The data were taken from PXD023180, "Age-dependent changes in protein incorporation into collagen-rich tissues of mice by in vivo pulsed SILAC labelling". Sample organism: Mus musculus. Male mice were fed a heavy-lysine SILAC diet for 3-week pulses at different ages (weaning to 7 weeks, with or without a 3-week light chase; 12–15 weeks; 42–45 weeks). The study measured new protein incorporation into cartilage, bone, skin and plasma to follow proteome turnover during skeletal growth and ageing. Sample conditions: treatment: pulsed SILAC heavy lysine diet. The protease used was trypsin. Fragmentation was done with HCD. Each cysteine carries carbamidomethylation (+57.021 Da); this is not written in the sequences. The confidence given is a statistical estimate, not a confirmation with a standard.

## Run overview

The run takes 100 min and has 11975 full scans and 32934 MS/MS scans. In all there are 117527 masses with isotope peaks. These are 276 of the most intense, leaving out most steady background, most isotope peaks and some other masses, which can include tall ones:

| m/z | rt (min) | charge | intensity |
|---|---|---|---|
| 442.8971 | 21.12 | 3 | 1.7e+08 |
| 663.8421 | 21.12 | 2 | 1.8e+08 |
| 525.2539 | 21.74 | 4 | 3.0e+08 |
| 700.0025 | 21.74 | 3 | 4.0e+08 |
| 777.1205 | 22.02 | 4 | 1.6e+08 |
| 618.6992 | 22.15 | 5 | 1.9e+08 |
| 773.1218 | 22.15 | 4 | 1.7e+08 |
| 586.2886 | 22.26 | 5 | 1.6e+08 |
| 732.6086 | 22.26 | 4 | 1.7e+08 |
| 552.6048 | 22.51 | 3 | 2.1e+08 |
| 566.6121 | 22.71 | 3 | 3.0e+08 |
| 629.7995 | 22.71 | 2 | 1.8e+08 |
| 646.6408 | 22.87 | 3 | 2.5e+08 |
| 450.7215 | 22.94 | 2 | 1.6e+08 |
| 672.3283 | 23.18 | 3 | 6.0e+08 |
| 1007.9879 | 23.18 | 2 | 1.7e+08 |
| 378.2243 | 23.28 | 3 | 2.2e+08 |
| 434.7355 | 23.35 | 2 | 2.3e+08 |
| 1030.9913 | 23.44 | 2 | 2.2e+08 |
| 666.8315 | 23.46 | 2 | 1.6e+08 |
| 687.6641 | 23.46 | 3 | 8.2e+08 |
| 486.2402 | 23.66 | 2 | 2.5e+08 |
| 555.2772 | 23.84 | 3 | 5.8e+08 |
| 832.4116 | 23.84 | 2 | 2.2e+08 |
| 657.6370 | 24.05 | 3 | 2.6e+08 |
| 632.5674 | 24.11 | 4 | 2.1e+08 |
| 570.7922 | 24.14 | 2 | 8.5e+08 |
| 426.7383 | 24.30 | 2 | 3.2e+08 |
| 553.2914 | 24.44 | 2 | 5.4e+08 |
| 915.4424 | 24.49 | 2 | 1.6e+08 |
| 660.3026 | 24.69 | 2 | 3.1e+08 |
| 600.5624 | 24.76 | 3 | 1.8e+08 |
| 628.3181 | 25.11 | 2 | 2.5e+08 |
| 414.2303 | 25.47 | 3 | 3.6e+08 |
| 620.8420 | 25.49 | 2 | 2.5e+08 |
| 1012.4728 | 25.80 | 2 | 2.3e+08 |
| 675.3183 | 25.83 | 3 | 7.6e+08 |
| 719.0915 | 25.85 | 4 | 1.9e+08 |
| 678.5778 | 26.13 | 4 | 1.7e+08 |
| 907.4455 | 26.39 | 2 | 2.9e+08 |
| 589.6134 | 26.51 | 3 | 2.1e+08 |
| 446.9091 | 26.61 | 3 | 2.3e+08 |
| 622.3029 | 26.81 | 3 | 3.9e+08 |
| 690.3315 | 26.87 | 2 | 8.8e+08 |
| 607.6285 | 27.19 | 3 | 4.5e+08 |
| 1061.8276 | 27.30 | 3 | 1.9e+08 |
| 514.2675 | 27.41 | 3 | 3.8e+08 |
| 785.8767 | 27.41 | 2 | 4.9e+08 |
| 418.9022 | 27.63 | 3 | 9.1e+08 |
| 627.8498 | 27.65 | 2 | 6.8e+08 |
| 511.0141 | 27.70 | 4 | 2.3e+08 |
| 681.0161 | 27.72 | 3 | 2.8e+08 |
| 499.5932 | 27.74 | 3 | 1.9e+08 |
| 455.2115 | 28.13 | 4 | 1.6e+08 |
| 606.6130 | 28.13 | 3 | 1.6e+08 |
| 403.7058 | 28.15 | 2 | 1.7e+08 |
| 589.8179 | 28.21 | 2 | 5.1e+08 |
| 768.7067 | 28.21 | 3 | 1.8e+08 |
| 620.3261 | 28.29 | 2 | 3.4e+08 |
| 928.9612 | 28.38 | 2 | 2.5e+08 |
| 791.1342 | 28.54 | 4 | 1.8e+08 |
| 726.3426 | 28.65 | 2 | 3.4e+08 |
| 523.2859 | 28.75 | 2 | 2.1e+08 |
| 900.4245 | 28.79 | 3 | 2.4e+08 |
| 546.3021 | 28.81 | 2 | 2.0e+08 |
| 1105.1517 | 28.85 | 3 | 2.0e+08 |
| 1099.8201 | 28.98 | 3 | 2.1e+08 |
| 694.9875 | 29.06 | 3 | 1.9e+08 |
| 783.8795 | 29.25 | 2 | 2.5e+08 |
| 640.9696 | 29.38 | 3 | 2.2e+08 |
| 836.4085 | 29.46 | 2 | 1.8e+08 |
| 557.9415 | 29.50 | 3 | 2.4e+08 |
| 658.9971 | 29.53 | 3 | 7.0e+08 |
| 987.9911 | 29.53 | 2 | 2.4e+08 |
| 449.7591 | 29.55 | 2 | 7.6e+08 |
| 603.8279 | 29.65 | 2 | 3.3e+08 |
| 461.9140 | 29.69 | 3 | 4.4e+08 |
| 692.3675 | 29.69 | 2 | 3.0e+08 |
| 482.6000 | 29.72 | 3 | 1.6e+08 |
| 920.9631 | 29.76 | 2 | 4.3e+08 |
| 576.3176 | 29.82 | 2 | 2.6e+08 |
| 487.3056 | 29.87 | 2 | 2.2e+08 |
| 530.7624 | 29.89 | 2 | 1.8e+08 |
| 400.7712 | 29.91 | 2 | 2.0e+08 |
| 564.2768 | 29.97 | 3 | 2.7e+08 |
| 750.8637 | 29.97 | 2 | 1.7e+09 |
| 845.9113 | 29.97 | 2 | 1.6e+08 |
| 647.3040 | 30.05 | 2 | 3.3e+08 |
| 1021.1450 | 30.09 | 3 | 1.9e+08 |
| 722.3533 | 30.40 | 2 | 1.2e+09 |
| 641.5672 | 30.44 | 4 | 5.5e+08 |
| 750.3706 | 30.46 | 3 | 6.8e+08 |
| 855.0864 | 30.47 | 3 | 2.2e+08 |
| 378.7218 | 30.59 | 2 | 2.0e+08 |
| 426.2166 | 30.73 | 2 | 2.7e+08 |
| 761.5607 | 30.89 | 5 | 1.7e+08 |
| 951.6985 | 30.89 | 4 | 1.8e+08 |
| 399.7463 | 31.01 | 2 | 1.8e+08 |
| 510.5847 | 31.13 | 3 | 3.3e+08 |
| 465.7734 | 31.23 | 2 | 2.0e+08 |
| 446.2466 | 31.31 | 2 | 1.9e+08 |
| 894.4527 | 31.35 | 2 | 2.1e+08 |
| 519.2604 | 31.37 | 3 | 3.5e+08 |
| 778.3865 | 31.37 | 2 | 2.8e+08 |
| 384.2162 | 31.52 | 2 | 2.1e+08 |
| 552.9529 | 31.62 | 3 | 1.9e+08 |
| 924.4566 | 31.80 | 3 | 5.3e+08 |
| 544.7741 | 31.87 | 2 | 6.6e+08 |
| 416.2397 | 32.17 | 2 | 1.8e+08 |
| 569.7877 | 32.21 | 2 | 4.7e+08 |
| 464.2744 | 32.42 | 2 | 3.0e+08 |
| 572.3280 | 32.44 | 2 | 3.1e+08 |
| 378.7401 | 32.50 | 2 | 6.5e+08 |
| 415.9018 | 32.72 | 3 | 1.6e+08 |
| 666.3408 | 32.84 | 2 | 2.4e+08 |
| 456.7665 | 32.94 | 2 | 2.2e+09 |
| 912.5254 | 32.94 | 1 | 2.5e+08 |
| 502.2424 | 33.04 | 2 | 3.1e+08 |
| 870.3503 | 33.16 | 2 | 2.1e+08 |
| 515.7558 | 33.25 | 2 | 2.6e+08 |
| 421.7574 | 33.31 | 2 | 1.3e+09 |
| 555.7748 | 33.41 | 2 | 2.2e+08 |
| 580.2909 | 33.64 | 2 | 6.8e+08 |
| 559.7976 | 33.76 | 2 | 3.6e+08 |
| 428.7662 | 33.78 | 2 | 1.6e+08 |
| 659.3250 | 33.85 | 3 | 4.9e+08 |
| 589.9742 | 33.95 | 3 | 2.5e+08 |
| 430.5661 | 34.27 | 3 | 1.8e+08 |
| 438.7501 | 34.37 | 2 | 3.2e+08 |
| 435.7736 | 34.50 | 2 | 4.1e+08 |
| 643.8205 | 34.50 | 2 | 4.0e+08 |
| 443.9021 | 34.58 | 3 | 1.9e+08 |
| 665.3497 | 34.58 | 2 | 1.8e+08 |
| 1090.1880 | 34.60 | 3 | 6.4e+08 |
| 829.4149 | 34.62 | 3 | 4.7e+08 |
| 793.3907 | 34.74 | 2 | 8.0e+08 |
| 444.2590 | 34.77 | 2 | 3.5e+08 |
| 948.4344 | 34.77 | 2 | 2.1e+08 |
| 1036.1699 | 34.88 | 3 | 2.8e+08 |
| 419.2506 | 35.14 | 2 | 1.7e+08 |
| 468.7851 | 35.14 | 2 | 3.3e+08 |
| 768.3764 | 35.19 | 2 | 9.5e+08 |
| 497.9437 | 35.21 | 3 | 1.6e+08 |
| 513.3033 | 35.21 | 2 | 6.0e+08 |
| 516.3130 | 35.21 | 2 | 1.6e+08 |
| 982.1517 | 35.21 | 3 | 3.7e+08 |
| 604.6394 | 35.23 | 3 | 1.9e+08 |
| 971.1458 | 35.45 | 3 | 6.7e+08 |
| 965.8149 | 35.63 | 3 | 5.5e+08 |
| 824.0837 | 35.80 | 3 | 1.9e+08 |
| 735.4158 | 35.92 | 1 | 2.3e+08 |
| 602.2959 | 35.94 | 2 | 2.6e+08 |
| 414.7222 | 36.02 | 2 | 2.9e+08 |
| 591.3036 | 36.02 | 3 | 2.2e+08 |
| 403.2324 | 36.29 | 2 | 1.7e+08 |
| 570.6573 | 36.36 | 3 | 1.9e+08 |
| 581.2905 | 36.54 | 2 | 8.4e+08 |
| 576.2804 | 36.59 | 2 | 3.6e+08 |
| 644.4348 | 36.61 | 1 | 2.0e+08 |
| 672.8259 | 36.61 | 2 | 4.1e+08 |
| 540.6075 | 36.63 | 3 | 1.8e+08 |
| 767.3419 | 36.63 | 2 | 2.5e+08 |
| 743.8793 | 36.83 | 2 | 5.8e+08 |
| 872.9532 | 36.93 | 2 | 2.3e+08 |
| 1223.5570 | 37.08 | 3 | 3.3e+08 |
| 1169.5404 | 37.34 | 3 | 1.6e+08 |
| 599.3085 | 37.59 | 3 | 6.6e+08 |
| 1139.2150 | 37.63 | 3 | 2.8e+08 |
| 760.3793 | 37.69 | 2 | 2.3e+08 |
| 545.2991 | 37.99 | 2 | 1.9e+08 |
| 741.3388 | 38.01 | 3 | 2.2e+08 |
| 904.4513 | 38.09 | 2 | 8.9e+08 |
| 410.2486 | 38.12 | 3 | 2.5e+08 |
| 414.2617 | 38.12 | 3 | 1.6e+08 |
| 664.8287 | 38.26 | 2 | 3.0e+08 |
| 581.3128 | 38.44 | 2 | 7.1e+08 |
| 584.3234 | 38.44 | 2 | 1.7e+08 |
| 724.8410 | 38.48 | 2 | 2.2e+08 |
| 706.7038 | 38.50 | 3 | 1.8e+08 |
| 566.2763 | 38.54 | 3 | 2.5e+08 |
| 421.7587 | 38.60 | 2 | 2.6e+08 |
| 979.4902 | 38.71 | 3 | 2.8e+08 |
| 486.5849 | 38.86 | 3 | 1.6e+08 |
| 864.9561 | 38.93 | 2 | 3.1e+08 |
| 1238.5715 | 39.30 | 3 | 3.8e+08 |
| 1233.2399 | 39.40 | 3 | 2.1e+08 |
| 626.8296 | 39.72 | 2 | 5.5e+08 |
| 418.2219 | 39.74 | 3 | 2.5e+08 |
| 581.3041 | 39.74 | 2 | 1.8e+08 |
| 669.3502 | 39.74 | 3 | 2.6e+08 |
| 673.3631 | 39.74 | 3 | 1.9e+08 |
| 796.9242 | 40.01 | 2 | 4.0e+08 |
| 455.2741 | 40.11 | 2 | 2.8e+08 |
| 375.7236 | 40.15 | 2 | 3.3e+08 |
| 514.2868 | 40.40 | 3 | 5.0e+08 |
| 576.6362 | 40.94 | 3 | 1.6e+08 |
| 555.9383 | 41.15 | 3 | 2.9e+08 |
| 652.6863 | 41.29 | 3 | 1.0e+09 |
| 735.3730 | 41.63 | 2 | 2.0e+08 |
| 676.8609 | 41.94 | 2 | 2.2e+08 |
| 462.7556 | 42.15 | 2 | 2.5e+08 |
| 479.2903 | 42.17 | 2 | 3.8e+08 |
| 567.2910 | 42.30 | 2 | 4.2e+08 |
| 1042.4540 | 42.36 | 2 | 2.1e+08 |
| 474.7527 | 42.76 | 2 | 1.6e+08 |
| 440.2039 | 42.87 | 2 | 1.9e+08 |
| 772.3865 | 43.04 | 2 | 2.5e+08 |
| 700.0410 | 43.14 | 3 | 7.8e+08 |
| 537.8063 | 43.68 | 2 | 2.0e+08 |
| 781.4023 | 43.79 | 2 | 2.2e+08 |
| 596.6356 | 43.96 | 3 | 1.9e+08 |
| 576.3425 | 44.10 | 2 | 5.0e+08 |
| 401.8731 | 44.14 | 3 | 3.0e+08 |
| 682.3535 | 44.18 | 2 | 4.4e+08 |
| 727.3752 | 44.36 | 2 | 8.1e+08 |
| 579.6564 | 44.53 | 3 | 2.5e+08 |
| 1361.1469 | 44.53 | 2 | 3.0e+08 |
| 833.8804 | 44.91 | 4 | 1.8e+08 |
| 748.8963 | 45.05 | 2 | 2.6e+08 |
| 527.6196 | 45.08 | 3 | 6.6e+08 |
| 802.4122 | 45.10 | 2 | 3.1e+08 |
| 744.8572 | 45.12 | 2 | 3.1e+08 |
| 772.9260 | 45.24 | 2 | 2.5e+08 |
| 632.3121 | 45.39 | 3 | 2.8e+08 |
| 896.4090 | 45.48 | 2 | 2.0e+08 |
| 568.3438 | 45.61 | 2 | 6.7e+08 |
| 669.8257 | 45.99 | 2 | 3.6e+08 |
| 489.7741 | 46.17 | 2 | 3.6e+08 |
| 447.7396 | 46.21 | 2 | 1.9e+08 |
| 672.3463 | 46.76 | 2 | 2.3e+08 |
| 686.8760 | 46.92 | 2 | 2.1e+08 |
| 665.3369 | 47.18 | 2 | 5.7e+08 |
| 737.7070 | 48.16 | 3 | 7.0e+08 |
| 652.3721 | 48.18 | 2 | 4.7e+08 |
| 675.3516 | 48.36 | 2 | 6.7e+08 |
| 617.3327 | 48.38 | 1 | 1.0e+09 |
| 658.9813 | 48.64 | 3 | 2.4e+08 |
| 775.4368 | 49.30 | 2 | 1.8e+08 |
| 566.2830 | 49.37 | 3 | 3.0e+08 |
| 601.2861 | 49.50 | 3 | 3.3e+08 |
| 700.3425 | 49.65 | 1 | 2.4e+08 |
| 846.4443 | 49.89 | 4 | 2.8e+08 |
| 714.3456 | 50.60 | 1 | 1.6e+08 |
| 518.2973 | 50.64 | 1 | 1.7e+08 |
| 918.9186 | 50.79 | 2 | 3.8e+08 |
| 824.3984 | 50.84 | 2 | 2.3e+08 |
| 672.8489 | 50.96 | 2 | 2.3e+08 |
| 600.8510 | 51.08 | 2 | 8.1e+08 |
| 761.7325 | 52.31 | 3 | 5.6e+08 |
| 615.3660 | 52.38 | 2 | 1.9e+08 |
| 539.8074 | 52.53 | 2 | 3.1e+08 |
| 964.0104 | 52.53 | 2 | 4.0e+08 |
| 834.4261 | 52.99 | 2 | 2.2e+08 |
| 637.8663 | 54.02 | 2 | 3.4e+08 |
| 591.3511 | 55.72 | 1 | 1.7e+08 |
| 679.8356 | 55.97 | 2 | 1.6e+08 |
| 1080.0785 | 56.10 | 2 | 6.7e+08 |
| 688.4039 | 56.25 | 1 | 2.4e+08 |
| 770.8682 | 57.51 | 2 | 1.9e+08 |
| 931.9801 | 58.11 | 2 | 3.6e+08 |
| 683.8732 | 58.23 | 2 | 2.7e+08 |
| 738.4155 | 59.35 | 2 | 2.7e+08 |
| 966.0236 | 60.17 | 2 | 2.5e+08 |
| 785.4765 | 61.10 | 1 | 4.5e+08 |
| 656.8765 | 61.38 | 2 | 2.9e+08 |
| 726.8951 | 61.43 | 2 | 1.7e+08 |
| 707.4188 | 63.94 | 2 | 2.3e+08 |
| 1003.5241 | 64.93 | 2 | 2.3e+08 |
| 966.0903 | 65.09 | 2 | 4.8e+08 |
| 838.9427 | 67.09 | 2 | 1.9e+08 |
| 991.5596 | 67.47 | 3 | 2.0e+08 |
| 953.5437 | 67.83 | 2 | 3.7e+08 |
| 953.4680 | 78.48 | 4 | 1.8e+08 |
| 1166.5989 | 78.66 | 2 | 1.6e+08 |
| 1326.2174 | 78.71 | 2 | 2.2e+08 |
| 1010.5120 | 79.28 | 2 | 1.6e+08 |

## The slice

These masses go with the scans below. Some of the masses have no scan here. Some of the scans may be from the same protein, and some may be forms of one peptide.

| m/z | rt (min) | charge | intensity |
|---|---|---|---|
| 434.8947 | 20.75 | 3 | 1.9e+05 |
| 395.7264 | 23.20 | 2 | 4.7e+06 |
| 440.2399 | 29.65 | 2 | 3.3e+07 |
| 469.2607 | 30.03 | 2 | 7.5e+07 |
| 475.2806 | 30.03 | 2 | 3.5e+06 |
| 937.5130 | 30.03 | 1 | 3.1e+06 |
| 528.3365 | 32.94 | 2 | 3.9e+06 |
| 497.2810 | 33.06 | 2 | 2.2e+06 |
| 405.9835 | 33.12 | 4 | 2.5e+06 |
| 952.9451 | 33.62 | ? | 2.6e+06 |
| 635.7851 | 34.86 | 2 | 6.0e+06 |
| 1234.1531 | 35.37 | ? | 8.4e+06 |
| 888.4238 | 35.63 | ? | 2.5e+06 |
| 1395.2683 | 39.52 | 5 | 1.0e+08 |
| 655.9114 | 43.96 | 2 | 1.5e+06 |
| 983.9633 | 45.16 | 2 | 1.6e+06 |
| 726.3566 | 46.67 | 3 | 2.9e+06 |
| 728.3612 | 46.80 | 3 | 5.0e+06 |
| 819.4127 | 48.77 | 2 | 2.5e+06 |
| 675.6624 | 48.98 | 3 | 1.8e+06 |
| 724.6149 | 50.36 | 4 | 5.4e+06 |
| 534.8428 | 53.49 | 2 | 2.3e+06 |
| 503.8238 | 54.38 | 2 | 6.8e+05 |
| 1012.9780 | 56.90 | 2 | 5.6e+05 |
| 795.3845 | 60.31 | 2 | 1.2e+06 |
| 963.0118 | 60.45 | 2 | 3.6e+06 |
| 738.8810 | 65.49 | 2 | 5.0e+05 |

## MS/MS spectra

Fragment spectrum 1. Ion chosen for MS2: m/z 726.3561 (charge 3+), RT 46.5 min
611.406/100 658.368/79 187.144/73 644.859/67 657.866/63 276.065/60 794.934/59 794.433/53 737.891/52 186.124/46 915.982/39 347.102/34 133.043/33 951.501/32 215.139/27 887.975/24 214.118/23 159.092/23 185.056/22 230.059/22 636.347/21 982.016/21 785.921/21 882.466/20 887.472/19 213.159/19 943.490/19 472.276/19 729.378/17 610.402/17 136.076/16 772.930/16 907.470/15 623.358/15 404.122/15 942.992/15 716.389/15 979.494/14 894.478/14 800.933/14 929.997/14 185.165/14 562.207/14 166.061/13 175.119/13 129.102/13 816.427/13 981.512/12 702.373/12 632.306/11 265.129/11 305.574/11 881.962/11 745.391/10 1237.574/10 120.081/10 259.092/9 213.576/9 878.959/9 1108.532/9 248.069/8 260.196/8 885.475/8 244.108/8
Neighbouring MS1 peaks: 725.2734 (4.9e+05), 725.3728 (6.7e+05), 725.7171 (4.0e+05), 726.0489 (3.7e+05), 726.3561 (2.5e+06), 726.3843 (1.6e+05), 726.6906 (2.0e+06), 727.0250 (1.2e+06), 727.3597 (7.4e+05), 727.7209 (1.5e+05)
Annotated peaks:
175.119,y1
644.859,y11^2
702.373,y12^2
737.891,y13^2
794.433,y14^2
887.472,y15^2
915.982,y16^2
951.501,y17^2
276.065,b2
347.102,b3
404.122,b4
636.347,y11-17^2
729.378,y13-17^2
785.921,y14-17^2
878.959,y15-17^2
907.470,y16-17^2
942.992,y17-17^2
133.043,a1
248.069,a2
136.076,immonium Y
159.092,immonium W
794.934,y14^2 iso1
887.975,y15^2 iso1
943.490,y17-17^2 iso1
Proposed sequence: CDAGWLADGSVR[+0.9840]YPISRPR, 35%
Source protein: Hyaluronan and proteoglycan link protein 1 (Hapln1, Q9QUP5), if the peptide is right

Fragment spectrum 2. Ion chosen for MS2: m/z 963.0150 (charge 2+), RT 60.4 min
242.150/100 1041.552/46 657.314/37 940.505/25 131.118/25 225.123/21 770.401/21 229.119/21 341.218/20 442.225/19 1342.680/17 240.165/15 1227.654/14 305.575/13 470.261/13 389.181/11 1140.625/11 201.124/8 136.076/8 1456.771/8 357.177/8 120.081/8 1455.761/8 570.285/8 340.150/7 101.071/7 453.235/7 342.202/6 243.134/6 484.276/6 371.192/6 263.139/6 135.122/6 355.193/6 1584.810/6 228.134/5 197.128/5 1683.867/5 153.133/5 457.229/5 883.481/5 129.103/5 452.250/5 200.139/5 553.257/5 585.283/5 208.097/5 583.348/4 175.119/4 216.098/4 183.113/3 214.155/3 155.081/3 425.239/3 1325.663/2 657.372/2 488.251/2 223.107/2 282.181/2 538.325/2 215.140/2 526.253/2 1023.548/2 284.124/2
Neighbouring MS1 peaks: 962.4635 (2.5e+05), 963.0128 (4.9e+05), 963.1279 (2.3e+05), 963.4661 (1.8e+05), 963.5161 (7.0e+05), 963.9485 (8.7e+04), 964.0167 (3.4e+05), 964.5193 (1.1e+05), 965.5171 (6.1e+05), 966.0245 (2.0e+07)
Annotated peaks:
153.133,y1
240.165,y2
355.193,y3
442.225,y4
570.285,y5
657.314,y6
770.401,y7
883.481,y8
940.505,y9
1041.552,y10
1140.625,y11
1227.654,y12
1342.680,y13
1455.761,y14
1584.810,y15
1683.867,y16
242.150,b2
341.218,b3
470.261,b4
583.348,b5
135.122,y1-18
553.257,y5-17
1023.548,y10-18
1325.663,y13-17
225.123,b2-17
452.250,b4-18
453.235,b4-17
214.155,a2
183.113,int VT-18
200.139,int QV-28
201.124,int VT
215.140,int EL-28
216.098,int SQ
228.134,int QV
229.119,int VE
243.134,int EL
342.202,int VEL
357.177,int QVE
457.229,int VELD
101.071,immonium Q
1456.771,y14 iso1
Proposed sequence: LQVELDSVTGLLSQSDSK[+6.0201], 99%
Source protein: Myosin-9 (Myh9, Q8VDD5)

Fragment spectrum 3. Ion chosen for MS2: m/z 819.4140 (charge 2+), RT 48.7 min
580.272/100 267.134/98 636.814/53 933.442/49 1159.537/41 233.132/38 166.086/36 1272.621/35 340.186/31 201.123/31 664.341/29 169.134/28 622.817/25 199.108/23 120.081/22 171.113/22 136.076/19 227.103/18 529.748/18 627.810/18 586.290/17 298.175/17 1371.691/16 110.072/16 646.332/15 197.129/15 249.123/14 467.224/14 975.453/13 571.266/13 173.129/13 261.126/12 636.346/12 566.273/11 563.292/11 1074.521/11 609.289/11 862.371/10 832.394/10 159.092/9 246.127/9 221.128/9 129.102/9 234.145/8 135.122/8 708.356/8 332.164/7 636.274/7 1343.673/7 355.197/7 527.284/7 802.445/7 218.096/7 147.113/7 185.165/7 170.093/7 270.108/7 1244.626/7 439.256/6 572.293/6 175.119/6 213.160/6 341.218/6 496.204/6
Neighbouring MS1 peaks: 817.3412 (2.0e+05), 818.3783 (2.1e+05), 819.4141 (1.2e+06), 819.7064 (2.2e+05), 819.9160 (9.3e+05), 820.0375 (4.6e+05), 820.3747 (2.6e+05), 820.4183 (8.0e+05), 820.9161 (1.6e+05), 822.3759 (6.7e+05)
Annotated peaks:
166.086,y1
267.134,y2
199.108,b2
298.175,b3
355.197,b4
527.284,b6
664.341,b7
933.442,b10
467.224,b10^2
1159.537,b12
580.272,b12^2
1272.621,b13
636.814,b13^2
1371.691,b14
249.123,y2-18
646.332,b7-18
571.266,b12-18^2
627.810,b13-18^2
171.113,a2
636.346,a7
1244.626,a13
169.134,int PV-28
173.129,int VT-28
185.165,int LV-28
197.129,int PV
201.123,int VT
213.160,int LV
227.103,int PE
270.108,int PGD
340.186,int PEL
439.256,int PELV
496.204,int PGDPE
563.292,int PVGTAH
609.289,int PGDPEL
110.072,immonium H
120.081,immonium F
Proposed sequence: TPVGTAHPGDPELVTF, 99%
Source protein: Collagen alpha-1(XV) chain (Col15a1, O35206)

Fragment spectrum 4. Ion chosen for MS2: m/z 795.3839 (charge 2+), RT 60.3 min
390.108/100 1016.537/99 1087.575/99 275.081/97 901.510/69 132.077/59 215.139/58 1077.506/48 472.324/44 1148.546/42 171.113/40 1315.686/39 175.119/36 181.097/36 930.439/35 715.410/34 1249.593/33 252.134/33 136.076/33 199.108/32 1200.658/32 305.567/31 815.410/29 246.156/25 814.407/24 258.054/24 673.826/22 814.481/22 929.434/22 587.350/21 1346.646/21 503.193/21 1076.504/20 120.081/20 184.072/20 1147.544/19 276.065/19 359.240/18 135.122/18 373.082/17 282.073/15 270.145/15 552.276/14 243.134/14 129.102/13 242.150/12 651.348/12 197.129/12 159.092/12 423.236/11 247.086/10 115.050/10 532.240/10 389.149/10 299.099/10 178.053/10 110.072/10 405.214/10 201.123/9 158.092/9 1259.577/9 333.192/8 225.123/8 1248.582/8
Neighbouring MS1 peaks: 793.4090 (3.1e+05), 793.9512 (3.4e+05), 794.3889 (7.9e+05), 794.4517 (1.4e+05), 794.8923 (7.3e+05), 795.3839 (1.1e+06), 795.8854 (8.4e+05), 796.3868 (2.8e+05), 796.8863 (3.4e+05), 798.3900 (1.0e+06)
Annotated peaks:
175.119,y1
246.156,y2
359.240,y3
472.324,y4
587.350,y5
715.410,y6
814.481,y7
901.510,y8
1016.537,y9
1087.575,y10
1200.658,y11
1315.686,y12
275.081,b2
390.108,b3
503.193,b4
158.092,y1-17
258.054,b2-17
373.082,b3-17
247.086,a2
276.065,int CD
389.149,int CDL
Proposed sequence: NCDLADSVQDLLAR, 99%
Source protein: Tenascin-N (Tnn, Q80Z71)

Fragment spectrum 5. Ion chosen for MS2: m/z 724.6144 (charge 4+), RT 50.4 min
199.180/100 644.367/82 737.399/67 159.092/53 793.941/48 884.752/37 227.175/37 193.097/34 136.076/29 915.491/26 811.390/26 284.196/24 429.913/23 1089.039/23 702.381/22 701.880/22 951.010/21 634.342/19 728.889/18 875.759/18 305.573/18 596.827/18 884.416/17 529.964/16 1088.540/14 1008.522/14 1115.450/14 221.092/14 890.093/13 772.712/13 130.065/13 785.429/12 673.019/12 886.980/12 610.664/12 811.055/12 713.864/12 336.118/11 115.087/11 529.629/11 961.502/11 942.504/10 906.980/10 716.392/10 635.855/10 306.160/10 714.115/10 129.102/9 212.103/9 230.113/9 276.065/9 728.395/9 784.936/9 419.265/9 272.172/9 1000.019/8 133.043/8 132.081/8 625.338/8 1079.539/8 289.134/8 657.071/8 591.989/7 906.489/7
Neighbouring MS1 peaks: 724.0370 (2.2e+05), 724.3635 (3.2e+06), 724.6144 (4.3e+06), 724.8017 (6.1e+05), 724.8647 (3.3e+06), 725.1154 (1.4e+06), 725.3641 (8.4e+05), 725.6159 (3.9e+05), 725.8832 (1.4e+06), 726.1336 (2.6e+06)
Annotated peaks:
272.172,y2
644.367,y11^2
429.913,y11^3
701.880,y12^2
737.399,y13^2
793.941,y14^2
529.629,y14^3
886.980,y15^2
915.491,y16^2
610.664,y16^3
951.010,y17^2
634.342,y17^3
1008.522,y18^2
1088.540,y19^2
227.175,b2
284.196,b3
635.855,y11-17^2
728.395,y13-18^2
728.889,y13-17^2
784.936,y14-18^2
785.429,y14-17^2
906.489,y16-18^2
906.980,y16-17^2
942.504,y17-17^2
1079.539,y19-18^2
199.180,a2
193.097,int GY-28
221.092,int GY
276.065,int CD
336.118,int GYD
133.043,immonium C(cam)
136.076,immonium Y
159.092,immonium W
529.964,y14^3 iso1
702.381,y12^2 iso1
1089.039,y19^2 iso1
Proposed sequence: LLGYDRCDAGWLADGSVRYPISRPR with an M+2 precursor, 90%
Source protein: Hyaluronan and proteoglycan link protein 1 (Hapln1, Q9QUP5)

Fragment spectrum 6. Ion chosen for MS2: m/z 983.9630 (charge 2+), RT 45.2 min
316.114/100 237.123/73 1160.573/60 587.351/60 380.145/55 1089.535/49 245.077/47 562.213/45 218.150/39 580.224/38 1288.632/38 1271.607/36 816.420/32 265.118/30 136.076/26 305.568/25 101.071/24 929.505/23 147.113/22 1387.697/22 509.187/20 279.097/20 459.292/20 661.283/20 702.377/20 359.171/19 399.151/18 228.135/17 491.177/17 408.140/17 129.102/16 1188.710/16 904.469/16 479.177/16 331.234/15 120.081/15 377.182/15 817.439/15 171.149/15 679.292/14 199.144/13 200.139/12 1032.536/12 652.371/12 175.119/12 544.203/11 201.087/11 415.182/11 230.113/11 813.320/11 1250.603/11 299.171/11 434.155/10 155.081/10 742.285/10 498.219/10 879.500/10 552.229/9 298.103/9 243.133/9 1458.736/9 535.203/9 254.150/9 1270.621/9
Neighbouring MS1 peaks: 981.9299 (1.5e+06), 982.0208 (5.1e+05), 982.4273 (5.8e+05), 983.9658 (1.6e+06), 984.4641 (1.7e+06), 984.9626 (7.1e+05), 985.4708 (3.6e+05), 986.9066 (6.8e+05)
Annotated peaks:
147.113,y1
218.150,y2
331.234,y3
459.292,y4
587.351,y6
702.377,y7
816.420,y8
929.505,y9
1089.535,y10
1160.573,y11
1288.632,y12
1387.697,y13
1458.736,y14
265.118,b2
380.145,b3
509.187,b4
580.224,b5
679.292,b6
129.102,y1-18
200.139,y2-18
1270.621,y12-18
1271.607,y12-17
491.177,b4-18
562.213,b5-18
661.283,b6-18
237.123,a2
552.229,a5
201.087,int EA
228.135,int VQ
245.077,int DE
279.097,int YD
298.103,int DEA-18
299.171,int AVQ
316.114,int DEA
408.140,int YDE
415.182,int DEAV
479.177,int YDEA
101.071,immonium Q
136.076,immonium Y
Proposed sequence: TYDEAVQACLNDGAQIAK, 99%
Source protein: Hyaluronan and proteoglycan link protein 1 (Hapln1, Q9QUP5)

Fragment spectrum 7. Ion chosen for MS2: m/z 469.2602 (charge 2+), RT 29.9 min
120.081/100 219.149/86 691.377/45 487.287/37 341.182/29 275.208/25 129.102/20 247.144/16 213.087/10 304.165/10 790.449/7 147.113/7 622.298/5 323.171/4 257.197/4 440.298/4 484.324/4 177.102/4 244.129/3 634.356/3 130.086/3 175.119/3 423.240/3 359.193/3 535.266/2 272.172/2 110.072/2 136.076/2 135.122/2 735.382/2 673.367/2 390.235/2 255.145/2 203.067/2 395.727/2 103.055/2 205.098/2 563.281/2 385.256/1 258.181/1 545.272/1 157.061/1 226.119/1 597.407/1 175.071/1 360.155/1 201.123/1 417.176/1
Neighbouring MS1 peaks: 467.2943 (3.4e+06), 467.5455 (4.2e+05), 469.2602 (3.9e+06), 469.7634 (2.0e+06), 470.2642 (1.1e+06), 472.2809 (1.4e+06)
Annotated peaks:
147.113,y1
275.208,y2
390.235,y3
487.287,y4
634.356,y5
691.377,y6
790.449,y7
395.727,y7^2
247.144,b2
304.165,b3
129.102,y1-18
130.086,y1-17
257.197,y2-18
258.181,y2-17
673.367,y6-18
219.149,a2
177.102,int GF-28
205.098,int GF
213.087,int PD
244.129,int DK
341.182,int PDK
360.155,int FPD
417.176,int GFPD
120.081,immonium F
Proposed sequence: FVGFPDKK, 99%
Source protein: Hyaluronan and proteoglycan link protein 1 (Hapln1, Q9QUP5)

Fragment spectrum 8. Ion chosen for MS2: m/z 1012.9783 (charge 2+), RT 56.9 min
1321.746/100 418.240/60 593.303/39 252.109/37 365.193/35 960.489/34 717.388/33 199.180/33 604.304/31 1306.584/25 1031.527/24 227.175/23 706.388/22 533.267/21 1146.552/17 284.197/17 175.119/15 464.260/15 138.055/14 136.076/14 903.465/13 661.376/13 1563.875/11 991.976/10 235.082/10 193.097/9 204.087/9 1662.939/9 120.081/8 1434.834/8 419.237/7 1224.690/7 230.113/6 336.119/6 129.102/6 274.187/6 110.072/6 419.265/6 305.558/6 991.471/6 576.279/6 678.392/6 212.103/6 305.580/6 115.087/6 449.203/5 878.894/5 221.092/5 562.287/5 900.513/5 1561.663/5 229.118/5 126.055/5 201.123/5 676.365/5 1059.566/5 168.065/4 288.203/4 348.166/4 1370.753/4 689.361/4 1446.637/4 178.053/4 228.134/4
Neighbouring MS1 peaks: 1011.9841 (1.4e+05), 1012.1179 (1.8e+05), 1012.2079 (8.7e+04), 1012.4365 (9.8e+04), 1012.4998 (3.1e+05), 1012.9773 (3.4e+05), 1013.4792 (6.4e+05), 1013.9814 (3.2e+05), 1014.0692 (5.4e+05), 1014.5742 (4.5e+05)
Annotated peaks:
175.119,y1
274.187,y2
418.240,y4
533.267,y5
604.304,y6
717.388,y7
903.465,y8
960.489,y9
1031.527,y10
1146.552,y11
1306.584,y12
227.175,b2
284.197,b3
562.287,b5
199.180,a2
193.097,int GY-28
221.092,int GY
336.119,int GYD
449.203,int LGYD
136.076,immonium Y
Proposed sequence: LLGYDRCDAGWLADGSVR with an M+1 precursor, 90%
Source protein: Hyaluronan and proteoglycan link protein 1 (Hapln1, Q9QUP5)

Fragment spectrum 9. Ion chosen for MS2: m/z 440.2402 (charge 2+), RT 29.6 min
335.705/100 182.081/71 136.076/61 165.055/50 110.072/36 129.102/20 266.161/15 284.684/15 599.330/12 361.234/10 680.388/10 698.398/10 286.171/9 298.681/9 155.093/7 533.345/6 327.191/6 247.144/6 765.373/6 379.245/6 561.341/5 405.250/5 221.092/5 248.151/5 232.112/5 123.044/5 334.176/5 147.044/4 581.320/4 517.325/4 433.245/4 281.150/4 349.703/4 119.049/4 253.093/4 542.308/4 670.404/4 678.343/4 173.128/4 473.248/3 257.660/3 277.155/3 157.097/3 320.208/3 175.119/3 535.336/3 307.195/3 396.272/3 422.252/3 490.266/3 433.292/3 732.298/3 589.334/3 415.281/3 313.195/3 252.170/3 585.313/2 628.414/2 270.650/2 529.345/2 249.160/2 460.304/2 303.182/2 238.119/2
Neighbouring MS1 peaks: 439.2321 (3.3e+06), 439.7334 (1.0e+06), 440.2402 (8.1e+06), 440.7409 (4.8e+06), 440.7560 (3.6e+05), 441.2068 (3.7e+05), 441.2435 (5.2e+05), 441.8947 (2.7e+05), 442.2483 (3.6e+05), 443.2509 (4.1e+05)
Annotated peaks:
182.081,y1
281.150,y2
266.161,b2
379.245,b3
542.308,b4
599.330,b5
698.398,b6
349.703,b6^2
248.151,b2-18
361.234,b3-18
581.320,b5-18
680.388,b6-18
670.404,a6
129.102,int GV-28
157.097,int GV
221.092,int YG
249.160,int LY-28
277.155,int LY
334.176,int LYG
405.250,int KLY
433.245,int LYGV
110.072,immonium H
136.076,immonium Y
Proposed sequence: HKLYGVY, 95%
Source protein: Hyaluronan and proteoglycan link protein 1 (Hapln1, Q9QUP5)

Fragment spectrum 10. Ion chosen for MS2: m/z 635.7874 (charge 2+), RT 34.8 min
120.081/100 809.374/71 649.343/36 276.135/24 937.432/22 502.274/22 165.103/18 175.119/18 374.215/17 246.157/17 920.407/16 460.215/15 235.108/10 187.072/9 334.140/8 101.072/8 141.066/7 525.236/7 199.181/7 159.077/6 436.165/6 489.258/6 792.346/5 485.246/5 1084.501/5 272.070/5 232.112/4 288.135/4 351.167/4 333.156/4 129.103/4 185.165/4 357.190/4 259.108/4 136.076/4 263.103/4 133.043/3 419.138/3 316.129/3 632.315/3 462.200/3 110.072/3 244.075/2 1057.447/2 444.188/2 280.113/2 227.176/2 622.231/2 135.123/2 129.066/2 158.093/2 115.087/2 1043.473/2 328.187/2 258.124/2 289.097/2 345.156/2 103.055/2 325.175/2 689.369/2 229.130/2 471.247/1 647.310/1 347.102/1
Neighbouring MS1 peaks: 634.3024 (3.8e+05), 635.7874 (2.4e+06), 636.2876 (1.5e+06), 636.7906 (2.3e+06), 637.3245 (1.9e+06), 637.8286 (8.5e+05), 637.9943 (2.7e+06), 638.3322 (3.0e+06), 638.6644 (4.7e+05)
Annotated peaks:
175.119,y1
246.157,y2
374.215,y3
502.274,y4
649.343,y5
325.175,y5^2
809.374,y6
937.432,y7
1084.501,y8
187.072,b2
334.140,b3
462.200,b4
622.231,b5
158.093,y1-17
229.130,y2-17
357.190,y3-17
485.246,y4-17
632.315,y5-17
792.346,y6-17
920.407,y7-17
316.129,b3-18
444.188,b4-18
159.077,a2
235.108,int DF-28
263.103,int DF
276.135,int FQ
289.097,int QC
436.165,int FQC
101.072,immonium Q
120.081,immonium F
133.043,immonium C(cam)
Proposed sequence: ADFQCFQQAR, 99%
Source protein: Collagen alpha-1(XV) chain (Col15a1, O35206) (or a close relative)

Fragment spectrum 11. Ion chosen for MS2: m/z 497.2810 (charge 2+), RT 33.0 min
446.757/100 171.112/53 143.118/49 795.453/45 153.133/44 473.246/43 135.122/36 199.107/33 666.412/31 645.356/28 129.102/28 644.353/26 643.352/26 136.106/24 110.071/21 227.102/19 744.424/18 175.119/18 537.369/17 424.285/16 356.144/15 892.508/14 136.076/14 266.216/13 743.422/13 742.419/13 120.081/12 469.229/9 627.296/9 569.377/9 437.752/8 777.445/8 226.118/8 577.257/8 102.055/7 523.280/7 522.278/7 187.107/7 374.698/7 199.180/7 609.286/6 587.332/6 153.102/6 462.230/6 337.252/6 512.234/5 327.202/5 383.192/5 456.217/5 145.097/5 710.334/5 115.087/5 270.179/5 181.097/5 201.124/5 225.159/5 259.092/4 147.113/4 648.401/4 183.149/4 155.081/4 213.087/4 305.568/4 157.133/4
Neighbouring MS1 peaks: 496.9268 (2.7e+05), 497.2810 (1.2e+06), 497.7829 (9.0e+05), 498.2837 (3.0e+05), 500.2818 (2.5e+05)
Annotated peaks:
153.133,y1
266.216,y2
337.252,y3
424.285,y4
537.369,y5
666.412,y6
795.453,y7
892.508,y8
446.757,y8^2
199.107,b2
135.122,y1-18
136.106,y1-17
648.401,y6-18
777.445,y7-18
437.752,y8-18^2
181.097,b2-18
710.334,b7-18
171.112,a2
201.124,int LS
227.102,int PE
259.092,int EE
356.144,int PEE
469.229,int PEEL
627.296,int PEELSA
102.055,immonium E
Proposed sequence: TPEELSAIK[+6.0201], 99%
Source protein: Annexin A5 (Anxa5, P48036)

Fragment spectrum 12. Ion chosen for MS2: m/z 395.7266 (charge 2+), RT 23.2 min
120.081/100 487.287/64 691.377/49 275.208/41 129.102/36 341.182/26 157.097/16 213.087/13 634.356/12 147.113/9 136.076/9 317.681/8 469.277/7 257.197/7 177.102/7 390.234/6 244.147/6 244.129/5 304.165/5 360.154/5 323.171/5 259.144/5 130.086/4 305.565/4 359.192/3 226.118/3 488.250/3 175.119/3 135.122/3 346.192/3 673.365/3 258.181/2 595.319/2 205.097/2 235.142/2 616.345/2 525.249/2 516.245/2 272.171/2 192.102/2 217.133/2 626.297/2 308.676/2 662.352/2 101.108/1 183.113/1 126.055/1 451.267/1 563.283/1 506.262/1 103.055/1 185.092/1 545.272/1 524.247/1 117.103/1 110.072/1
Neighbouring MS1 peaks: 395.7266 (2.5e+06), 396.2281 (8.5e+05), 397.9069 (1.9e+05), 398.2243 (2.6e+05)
Relative to scan 7, the neutral mass is about 147.07 Da lighter. Shared peaks include that scan's y1, y2, y3, y4, y5 and y6. Shifted by that mass: that scan's b3 to 157.097 (b2 here).
Annotated peaks:
147.113,y1
275.208,y2
390.234,y3
487.287,y4
244.147,y4^2
634.356,y5
317.681,y5^2
691.377,y6
346.192,y6^2
157.097,b2
304.165,b3
516.245,b5
130.086,y1-17
257.197,y2-18
258.181,y2-17
469.277,y4-18
235.142,y4-18^2
616.345,y5-18
308.676,y5-18^2
673.365,y6-18
129.102,a2
488.250,a5
177.102,int GF-28
185.092,int PD-28
205.097,int GF
213.087,int PD
244.129,int DK
341.182,int PDK
360.154,int FPD
101.108,immonium K
120.081,immonium F
Proposed sequence: VGFPDKK, 99%
Source protein: Hyaluronan and proteoglycan link protein 1 (Hapln1, Q9QUP5)

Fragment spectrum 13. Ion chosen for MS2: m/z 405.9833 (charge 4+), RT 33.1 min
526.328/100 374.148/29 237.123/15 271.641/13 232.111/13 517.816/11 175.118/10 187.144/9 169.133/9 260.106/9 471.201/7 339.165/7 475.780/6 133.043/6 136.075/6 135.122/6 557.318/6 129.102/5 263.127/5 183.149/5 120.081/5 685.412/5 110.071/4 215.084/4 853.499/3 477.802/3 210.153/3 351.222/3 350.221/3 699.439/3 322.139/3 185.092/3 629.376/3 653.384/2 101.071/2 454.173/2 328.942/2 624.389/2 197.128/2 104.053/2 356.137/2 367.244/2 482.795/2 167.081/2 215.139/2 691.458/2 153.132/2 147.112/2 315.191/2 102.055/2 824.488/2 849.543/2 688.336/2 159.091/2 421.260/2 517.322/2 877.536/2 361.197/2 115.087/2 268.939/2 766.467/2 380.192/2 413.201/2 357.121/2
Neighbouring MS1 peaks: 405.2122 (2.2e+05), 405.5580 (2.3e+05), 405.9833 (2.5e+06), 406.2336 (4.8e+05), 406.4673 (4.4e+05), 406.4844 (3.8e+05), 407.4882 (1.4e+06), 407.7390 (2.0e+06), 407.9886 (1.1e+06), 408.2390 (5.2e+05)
Annotated peaks:
175.118,y1
361.197,y2
557.318,y4
685.412,y5
421.260,y6^2
477.802,y7^2
526.328,y8^2
351.222,y8^3
624.389,y10^2
260.106,b2
374.148,b3
471.201,b4
824.488,y6-17
517.816,y8-17^2
356.137,b3-18
357.121,b3-17
454.173,b4-17
133.043,a1
232.111,a2
169.133,int PV-28
197.128,int PV
367.244,int PIR
691.458,int PVPIRK
159.091,immonium W
Proposed sequence: CVNPVPIRKPVWR, 99%
Source protein: Antileukoproteinase (Slpi, P97430)

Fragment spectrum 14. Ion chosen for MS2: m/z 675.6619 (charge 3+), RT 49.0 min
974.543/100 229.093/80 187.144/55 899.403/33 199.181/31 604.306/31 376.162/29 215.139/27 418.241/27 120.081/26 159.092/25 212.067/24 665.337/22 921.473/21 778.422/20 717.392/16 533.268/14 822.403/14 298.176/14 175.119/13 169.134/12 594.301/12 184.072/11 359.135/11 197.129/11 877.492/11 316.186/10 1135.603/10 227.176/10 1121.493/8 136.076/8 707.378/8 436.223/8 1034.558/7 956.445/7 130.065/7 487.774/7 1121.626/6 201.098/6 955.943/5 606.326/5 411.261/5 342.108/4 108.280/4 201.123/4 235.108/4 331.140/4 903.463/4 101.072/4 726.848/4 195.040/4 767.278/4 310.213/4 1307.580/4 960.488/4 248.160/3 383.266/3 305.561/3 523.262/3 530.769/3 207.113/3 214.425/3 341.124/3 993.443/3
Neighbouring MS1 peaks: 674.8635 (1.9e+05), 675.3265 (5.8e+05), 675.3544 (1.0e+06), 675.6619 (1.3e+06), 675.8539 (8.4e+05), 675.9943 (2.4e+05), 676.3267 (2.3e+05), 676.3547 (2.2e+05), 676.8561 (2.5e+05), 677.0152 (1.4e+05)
Annotated peaks:
175.119,y1
418.241,y4
533.268,y5
604.306,y6
717.392,y7
903.463,y8
960.488,y9
899.403,y16^2
955.943,y17^2
227.176,b2
993.443,b8
1121.493,b10
1307.580,b11
199.181,a2
136.076,immonium Y
159.092,immonium W
956.445,y17^2 iso1
Proposed sequence: LLGYDRCDAGWLADGSVR with an M+1 precursor, 99%
Source protein: Hyaluronan and proteoglycan link protein 1 (Hapln1, Q9QUP5)

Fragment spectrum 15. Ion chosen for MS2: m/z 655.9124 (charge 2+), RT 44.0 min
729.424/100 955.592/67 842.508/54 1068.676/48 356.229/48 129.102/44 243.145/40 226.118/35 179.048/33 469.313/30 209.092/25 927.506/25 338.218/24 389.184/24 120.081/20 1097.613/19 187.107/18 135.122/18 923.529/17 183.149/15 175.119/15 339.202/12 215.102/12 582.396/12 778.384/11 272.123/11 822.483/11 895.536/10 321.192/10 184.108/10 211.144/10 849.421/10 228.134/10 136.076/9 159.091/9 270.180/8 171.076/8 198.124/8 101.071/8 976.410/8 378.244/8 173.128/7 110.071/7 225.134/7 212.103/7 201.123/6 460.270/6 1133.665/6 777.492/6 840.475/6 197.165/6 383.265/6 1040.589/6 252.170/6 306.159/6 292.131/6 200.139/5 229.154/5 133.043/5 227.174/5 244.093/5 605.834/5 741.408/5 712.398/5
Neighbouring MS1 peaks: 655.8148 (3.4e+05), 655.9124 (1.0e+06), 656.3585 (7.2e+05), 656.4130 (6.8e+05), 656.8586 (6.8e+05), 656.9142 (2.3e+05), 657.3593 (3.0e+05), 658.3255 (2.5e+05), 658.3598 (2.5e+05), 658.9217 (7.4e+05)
Annotated peaks:
175.119,y1
729.424,y7
842.508,y8
955.592,y9
1068.676,y10
243.145,b2
356.229,b3
469.313,b4
582.396,b5
712.398,y7-17
225.134,b2-18
226.118,b2-17
338.218,b3-18
339.202,b3-17
173.128,int IS-28
183.149,int LP-28
201.123,int IS
211.144,int LP
227.174,int LI
Proposed sequence: NKLILPGLISSR, 90%
Source protein: Methanethiol oxidase (Selenbp1, P17563) (or a close relative)

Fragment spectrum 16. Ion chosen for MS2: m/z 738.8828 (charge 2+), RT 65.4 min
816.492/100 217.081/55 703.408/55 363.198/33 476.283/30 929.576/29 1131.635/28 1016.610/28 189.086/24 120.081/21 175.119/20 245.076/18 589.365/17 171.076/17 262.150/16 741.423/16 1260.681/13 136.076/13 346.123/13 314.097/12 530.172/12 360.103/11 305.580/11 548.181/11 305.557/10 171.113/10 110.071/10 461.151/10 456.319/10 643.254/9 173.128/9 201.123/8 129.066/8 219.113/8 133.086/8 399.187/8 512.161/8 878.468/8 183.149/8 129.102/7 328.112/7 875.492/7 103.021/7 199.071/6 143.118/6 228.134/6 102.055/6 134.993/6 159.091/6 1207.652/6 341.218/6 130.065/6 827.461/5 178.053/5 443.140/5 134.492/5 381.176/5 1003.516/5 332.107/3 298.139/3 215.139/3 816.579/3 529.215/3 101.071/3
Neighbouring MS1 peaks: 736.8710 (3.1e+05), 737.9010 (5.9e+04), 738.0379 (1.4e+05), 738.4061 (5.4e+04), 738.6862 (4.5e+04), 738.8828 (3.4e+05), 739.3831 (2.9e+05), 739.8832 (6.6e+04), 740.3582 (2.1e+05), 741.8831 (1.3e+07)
Annotated peaks:
175.119,y1
262.150,y2
363.198,y3
476.283,y4
589.365,y5
703.408,y6
816.492,y7
929.576,y8
1016.610,y9
1131.635,y10
1260.681,y11
217.081,b2
346.123,b3
461.151,b4
548.181,b5
199.071,b2-18
328.112,b3-18
443.140,b4-18
530.172,b5-18
643.254,b6-18
189.086,a2
173.128,int SI-28
201.123,int SI
215.139,int LT
228.134,int LN
245.076,int DE
314.097,int EDS-18
332.107,int EDS
341.218,int ILN
360.103,int DED
102.055,immonium E
Proposed sequence: TDEDSILNLLTSR, 99%
Source protein: Annexin A5 (Anxa5, P48036)

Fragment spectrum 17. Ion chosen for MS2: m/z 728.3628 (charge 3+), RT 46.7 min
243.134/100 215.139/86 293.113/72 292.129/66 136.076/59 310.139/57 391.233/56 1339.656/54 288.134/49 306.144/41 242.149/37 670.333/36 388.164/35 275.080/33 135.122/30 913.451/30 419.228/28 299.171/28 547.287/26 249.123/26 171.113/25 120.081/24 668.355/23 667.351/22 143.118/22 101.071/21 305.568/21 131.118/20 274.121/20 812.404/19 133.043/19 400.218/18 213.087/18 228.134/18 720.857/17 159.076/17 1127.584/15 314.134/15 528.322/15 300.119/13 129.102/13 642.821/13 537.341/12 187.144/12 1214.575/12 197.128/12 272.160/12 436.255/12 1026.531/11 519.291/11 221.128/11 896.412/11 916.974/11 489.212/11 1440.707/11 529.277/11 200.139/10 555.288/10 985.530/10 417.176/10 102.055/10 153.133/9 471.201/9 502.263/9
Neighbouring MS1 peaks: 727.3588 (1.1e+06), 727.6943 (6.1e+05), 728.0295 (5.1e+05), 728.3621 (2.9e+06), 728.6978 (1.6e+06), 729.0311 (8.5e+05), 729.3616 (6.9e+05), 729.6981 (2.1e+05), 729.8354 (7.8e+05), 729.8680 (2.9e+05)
Annotated peaks:
153.133,y1
537.341,y4
812.404,y6
913.451,y7
1026.531,y8
1127.584,y9
1339.656,y11
670.333,y11^2
1440.707,y12
720.857,y12^2
243.134,b2
135.122,y1-18
555.288,y9-18^2
215.139,a2
314.134,int TPD
388.164,int ICN
489.212,int CNLT
102.055,immonium E
133.043,immonium C(cam)
136.076,immonium Y
Proposed sequence: LEICNLTPDTLTCDSYK[+6.0201]K[+6.0201], 99%
Source protein: Calpain-2 catalytic subunit (Capn2, O08529)

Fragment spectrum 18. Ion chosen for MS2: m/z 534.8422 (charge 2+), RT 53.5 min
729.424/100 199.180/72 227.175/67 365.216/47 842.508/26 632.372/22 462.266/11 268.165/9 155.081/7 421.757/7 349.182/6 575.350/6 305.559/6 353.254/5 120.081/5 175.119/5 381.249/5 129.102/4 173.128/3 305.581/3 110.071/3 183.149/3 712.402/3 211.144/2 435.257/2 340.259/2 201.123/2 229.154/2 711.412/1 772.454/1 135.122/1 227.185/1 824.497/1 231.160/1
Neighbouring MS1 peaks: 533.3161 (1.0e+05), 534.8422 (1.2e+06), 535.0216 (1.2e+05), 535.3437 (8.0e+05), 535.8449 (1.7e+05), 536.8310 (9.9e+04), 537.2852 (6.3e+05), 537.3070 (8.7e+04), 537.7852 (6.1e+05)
Against scan 15, the neutral mass is about 242.14 Da lighter. The peaks in common include that scan's y1, y7 and y8. Shifted by that mass: scan 15's b4 to 227.175 (b2 here), b5 to 340.259 (b3 here).
Annotated peaks:
175.119,y1
349.182,y3
462.266,y4
575.350,y5
632.372,y6
729.424,y7
365.216,y7^2
842.508,y8
421.757,y8^2
227.175,b2
340.259,b3
711.412,y7-18
712.402,y7-17
824.497,y8-18
199.180,a2
155.081,int PG
173.128,int IS-28
183.149,int LP-28
201.123,int IS
211.144,int LP
268.165,int LPG
381.249,int ILPG
Proposed sequence: LILPGLISSR, 99%
Source protein: Methanethiol oxidase (Selenbp1, P17563) (or a close relative)

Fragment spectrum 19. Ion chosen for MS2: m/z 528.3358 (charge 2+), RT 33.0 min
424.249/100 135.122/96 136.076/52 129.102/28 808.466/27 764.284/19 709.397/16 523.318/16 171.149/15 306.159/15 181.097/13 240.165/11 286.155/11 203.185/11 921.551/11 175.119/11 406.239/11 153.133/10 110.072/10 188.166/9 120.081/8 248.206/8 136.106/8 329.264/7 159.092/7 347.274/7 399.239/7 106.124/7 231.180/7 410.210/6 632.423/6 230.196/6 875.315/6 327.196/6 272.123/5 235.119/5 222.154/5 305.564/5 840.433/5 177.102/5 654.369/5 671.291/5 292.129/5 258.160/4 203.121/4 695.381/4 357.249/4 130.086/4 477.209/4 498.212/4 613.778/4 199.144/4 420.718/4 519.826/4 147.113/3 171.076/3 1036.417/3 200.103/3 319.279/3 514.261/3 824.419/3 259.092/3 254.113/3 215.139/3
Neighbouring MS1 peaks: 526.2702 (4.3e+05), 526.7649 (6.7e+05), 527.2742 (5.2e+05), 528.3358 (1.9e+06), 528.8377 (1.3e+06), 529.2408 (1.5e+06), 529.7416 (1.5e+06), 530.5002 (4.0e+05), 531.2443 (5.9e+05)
Annotated peaks:
153.133,y1
240.165,y2
327.196,y3
424.249,y4
523.318,y5
709.397,y6
808.466,y7
921.551,y8
248.206,b2
347.274,b3
632.423,b5
135.122,y1-18
136.106,y1-17
222.154,y2-18
406.239,y4-18
230.196,b2-18
231.180,b2-17
329.264,b3-18
319.279,a3
519.826,prec-17^2
254.113,int PSS-18
272.123,int PSS
399.239,int LVW
159.092,immonium W
Proposed sequence: K[+6.0201]LVWVPSSK[+6.0201], 99%
Source protein: Myosin-9 (Myh9, Q8VDD5)

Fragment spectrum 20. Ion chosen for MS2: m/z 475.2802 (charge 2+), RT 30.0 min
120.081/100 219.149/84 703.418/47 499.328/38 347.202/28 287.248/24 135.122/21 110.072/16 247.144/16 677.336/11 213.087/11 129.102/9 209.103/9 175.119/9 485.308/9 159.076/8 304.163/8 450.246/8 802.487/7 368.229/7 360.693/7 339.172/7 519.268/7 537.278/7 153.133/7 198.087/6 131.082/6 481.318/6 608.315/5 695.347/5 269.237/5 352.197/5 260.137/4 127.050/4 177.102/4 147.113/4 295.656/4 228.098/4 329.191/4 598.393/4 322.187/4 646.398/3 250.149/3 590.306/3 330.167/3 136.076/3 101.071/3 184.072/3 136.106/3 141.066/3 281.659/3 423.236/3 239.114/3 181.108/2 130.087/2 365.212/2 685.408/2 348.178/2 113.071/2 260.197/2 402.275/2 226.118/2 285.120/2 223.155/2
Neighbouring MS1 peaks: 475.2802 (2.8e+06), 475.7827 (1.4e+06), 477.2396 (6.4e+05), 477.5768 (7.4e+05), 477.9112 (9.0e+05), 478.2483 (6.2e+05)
Against scan 7, this peptide measures about 12.04 Da heavier. Recurring here: that scan's b2 and b3. Moved by the same mass: that scan's y2 to 287.248, y3 to 402.275, y4 to 499.328, y5 to 646.398, y6 to 703.418.
Annotated peaks:
153.133,y1
287.248,y2
402.275,y3
499.328,y4
646.398,y5
703.418,y6
802.487,y7
247.144,b2
304.163,b3
135.122,y1-18
136.106,y1-17
269.237,y2-18
481.318,y4-18
685.408,y6-18
219.149,a2
213.087,int PD
250.149,int DK[+6.0201]
347.202,int PDK[+6.0201]
120.081,immonium F
Proposed sequence: FVGFPDK[+6.0201]K[+6.0201], 99%
Source protein: Hyaluronan and proteoglycan link protein 1 (Hapln1, Q9QUP5)

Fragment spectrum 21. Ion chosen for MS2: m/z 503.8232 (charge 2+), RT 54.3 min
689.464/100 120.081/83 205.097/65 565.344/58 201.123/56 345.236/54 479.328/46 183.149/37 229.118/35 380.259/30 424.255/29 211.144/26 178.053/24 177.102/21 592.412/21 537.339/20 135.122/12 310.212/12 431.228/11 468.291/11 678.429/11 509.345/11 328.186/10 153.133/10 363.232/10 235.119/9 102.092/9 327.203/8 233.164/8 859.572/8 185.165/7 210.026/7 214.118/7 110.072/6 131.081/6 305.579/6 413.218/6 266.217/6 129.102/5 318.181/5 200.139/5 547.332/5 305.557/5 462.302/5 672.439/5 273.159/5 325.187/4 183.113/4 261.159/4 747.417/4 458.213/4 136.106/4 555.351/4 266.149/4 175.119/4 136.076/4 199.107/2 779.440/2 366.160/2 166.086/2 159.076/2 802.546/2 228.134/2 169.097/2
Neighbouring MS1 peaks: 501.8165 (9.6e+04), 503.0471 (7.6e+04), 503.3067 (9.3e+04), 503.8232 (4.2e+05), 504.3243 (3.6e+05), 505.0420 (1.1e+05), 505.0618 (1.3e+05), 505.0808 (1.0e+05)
Annotated peaks:
153.133,y1
266.217,y2
380.259,y3
479.328,y4
592.412,y5
689.464,y6
345.236,y6^2
802.546,y7
859.572,y8
205.097,b2
318.181,b3
135.122,y1-18
136.106,y1-17
363.232,y3-17
462.302,y4-17
672.439,y6-17
177.102,a2
183.149,int LP-28
200.139,int NL-28
211.144,int LP
214.118,int VN
228.134,int NL
310.212,int PIV
327.203,int IVN
424.255,int PIVN
537.339,int PIVNL
120.081,immonium F
Proposed sequence: FGLPIVNLK[+6.0201], 99%
Source protein: Collagen alpha-1(XV) chain (Col15a1, O35206)

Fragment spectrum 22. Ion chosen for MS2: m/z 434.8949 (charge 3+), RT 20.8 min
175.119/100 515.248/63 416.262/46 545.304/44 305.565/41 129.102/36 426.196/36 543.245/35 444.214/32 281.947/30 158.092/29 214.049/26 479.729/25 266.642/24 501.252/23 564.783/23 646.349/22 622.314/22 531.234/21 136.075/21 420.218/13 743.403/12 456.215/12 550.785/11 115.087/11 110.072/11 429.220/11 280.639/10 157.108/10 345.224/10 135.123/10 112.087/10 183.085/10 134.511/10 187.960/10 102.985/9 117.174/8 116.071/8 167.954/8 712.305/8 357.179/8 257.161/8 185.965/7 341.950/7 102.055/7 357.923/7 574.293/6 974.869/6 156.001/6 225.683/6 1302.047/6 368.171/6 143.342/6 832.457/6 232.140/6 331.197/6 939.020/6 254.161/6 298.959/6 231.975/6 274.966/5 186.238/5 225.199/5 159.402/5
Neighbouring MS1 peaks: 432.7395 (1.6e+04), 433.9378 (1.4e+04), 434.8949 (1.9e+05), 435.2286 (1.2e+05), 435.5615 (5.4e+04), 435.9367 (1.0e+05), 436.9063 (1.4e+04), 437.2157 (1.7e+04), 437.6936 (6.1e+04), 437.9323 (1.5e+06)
Annotated peaks:
175.119,y1
345.224,y3
416.262,y4
545.304,y5
646.349,y6
743.403,y7
157.108,b2^2
280.639,b4^2
444.214,b7^2
479.729,b8^2
515.248,b9^2
564.783,b10^2
158.092,y1-17
257.161,y2-17
456.215,b3-17
543.245,b4-17
429.220,prec-17^3
102.055,immonium E
112.087,immonium R-17
Proposed sequence: RRCSPTEAAVR, 99%
Source protein: Hyaluronan and proteoglycan link protein 1 (Hapln1, Q9QUP5)

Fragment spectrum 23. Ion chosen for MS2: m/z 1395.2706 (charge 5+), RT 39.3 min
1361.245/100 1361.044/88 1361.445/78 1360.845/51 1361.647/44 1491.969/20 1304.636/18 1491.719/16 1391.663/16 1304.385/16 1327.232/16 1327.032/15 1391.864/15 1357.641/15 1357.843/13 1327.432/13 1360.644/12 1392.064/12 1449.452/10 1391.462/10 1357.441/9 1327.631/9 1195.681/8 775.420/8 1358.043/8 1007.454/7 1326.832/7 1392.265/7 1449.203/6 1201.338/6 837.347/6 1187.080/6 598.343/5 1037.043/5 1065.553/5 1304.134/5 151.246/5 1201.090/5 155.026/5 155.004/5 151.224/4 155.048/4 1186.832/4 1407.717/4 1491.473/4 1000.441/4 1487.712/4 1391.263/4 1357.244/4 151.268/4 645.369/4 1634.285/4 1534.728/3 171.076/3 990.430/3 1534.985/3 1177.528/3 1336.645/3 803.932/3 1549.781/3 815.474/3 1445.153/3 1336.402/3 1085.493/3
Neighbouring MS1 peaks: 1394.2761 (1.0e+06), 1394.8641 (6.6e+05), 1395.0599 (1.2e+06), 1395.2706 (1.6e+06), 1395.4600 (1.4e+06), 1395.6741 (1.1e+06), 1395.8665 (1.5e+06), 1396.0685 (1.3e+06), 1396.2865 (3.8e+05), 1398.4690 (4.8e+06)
Annotated peaks: no assignments
Proposed sequence: unassigned

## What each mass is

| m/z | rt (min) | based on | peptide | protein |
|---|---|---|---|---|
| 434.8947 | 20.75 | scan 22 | RRCSPTEAAVR | Hapln1 |
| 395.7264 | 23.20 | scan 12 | VGFPDKK | Hapln1 |
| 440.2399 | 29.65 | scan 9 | HKLYGVY | Hapln1 |
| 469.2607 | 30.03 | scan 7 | FVGFPDKK | Hapln1 |
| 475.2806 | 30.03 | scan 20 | FVGFPDK[+6.0201]K[+6.0201] | Hapln1 |
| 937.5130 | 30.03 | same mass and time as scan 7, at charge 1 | FVGFPDKK | Hapln1 |
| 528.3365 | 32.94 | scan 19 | K[+6.0201]LVWVPSSK[+6.0201] | Myh9 |
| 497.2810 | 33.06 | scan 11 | TPEELSAIK[+6.0201] | Anxa5 |
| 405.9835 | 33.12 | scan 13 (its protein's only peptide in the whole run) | CVNPVPIRKPVWR | Slpi (rests on one peptide) |
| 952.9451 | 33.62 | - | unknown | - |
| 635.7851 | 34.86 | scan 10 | ADFQCFQQAR | Col15a1 (or a close relative) |
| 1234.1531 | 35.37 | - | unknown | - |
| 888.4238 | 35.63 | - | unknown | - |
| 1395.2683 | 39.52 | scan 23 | unknown | - |
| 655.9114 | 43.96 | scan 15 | NKLILPGLISSR | Selenbp1 (or a close relative) |
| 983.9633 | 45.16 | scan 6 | TYDEAVQACLNDGAQIAK | Hapln1 |
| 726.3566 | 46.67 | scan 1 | CDAGWLADGSVR[+0.9840]YPISRPR (only a guess) | Hapln1, if the peptide is right |
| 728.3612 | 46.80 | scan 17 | LEICNLTPDTLTCDSYK[+6.0201]K[+6.0201] | Capn2 |
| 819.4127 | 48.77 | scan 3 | TPVGTAHPGDPELVTF | Col15a1 |
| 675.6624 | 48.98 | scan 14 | LLGYDRCDAGWLADGSVR with an M+1 precursor | Hapln1 |
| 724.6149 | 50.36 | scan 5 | LLGYDRCDAGWLADGSVRYPISRPR with an M+2 precursor | Hapln1 |
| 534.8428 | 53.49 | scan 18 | LILPGLISSR | Selenbp1 (or a close relative) |
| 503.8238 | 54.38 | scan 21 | FGLPIVNLK[+6.0201] | Col15a1 |
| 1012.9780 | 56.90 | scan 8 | LLGYDRCDAGWLADGSVR with an M+1 precursor | Hapln1 |
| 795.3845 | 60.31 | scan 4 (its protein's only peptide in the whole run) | NCDLADSVQDLLAR | Tnn (rests on one peptide) |
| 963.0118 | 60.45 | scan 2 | LQVELDSVTGLLSQSDSK[+6.0201] | Myh9 |
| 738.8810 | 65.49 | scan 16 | TDEDSILNLLTSR | Anxa5 |

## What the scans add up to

- Scans 2 and 19: 2 peptides of Myosin-9 (Myh9, Q8VDD5). These scans cover residues 30-38 and 1278-1295 of its 1960 residues.
- Scans 3, 10 and 21: 3 peptides of Collagen alpha-1(XV) chain (Col15a1, O35206). These scans cover residues 952-967, 1212-1221 and 1250-1258 of its 1367 residues. 1 of the peptides could also come from a close relative.
- Scans 5, 6, 7, 8, 9, 12, 14, 20 and 22: 7 peptides of Hyaluronan and proteoglycan link protein 1 (Hapln1, Q9QUP5). These scans cover residues 273-290 and 300-350 of its 356 residues. Scan 1 may belong here too.
- Scans 11 and 16: 2 peptides of Annexin A5 (Anxa5, P48036). These scans cover residues 31-43 and 116-124 of its 319 residues.
- Scans 15 and 18: 2 peptides of Methanethiol oxidase (Selenbp1, P17563). These scans cover residues 92-103 of its 472 residues. Each could also come from a close relative.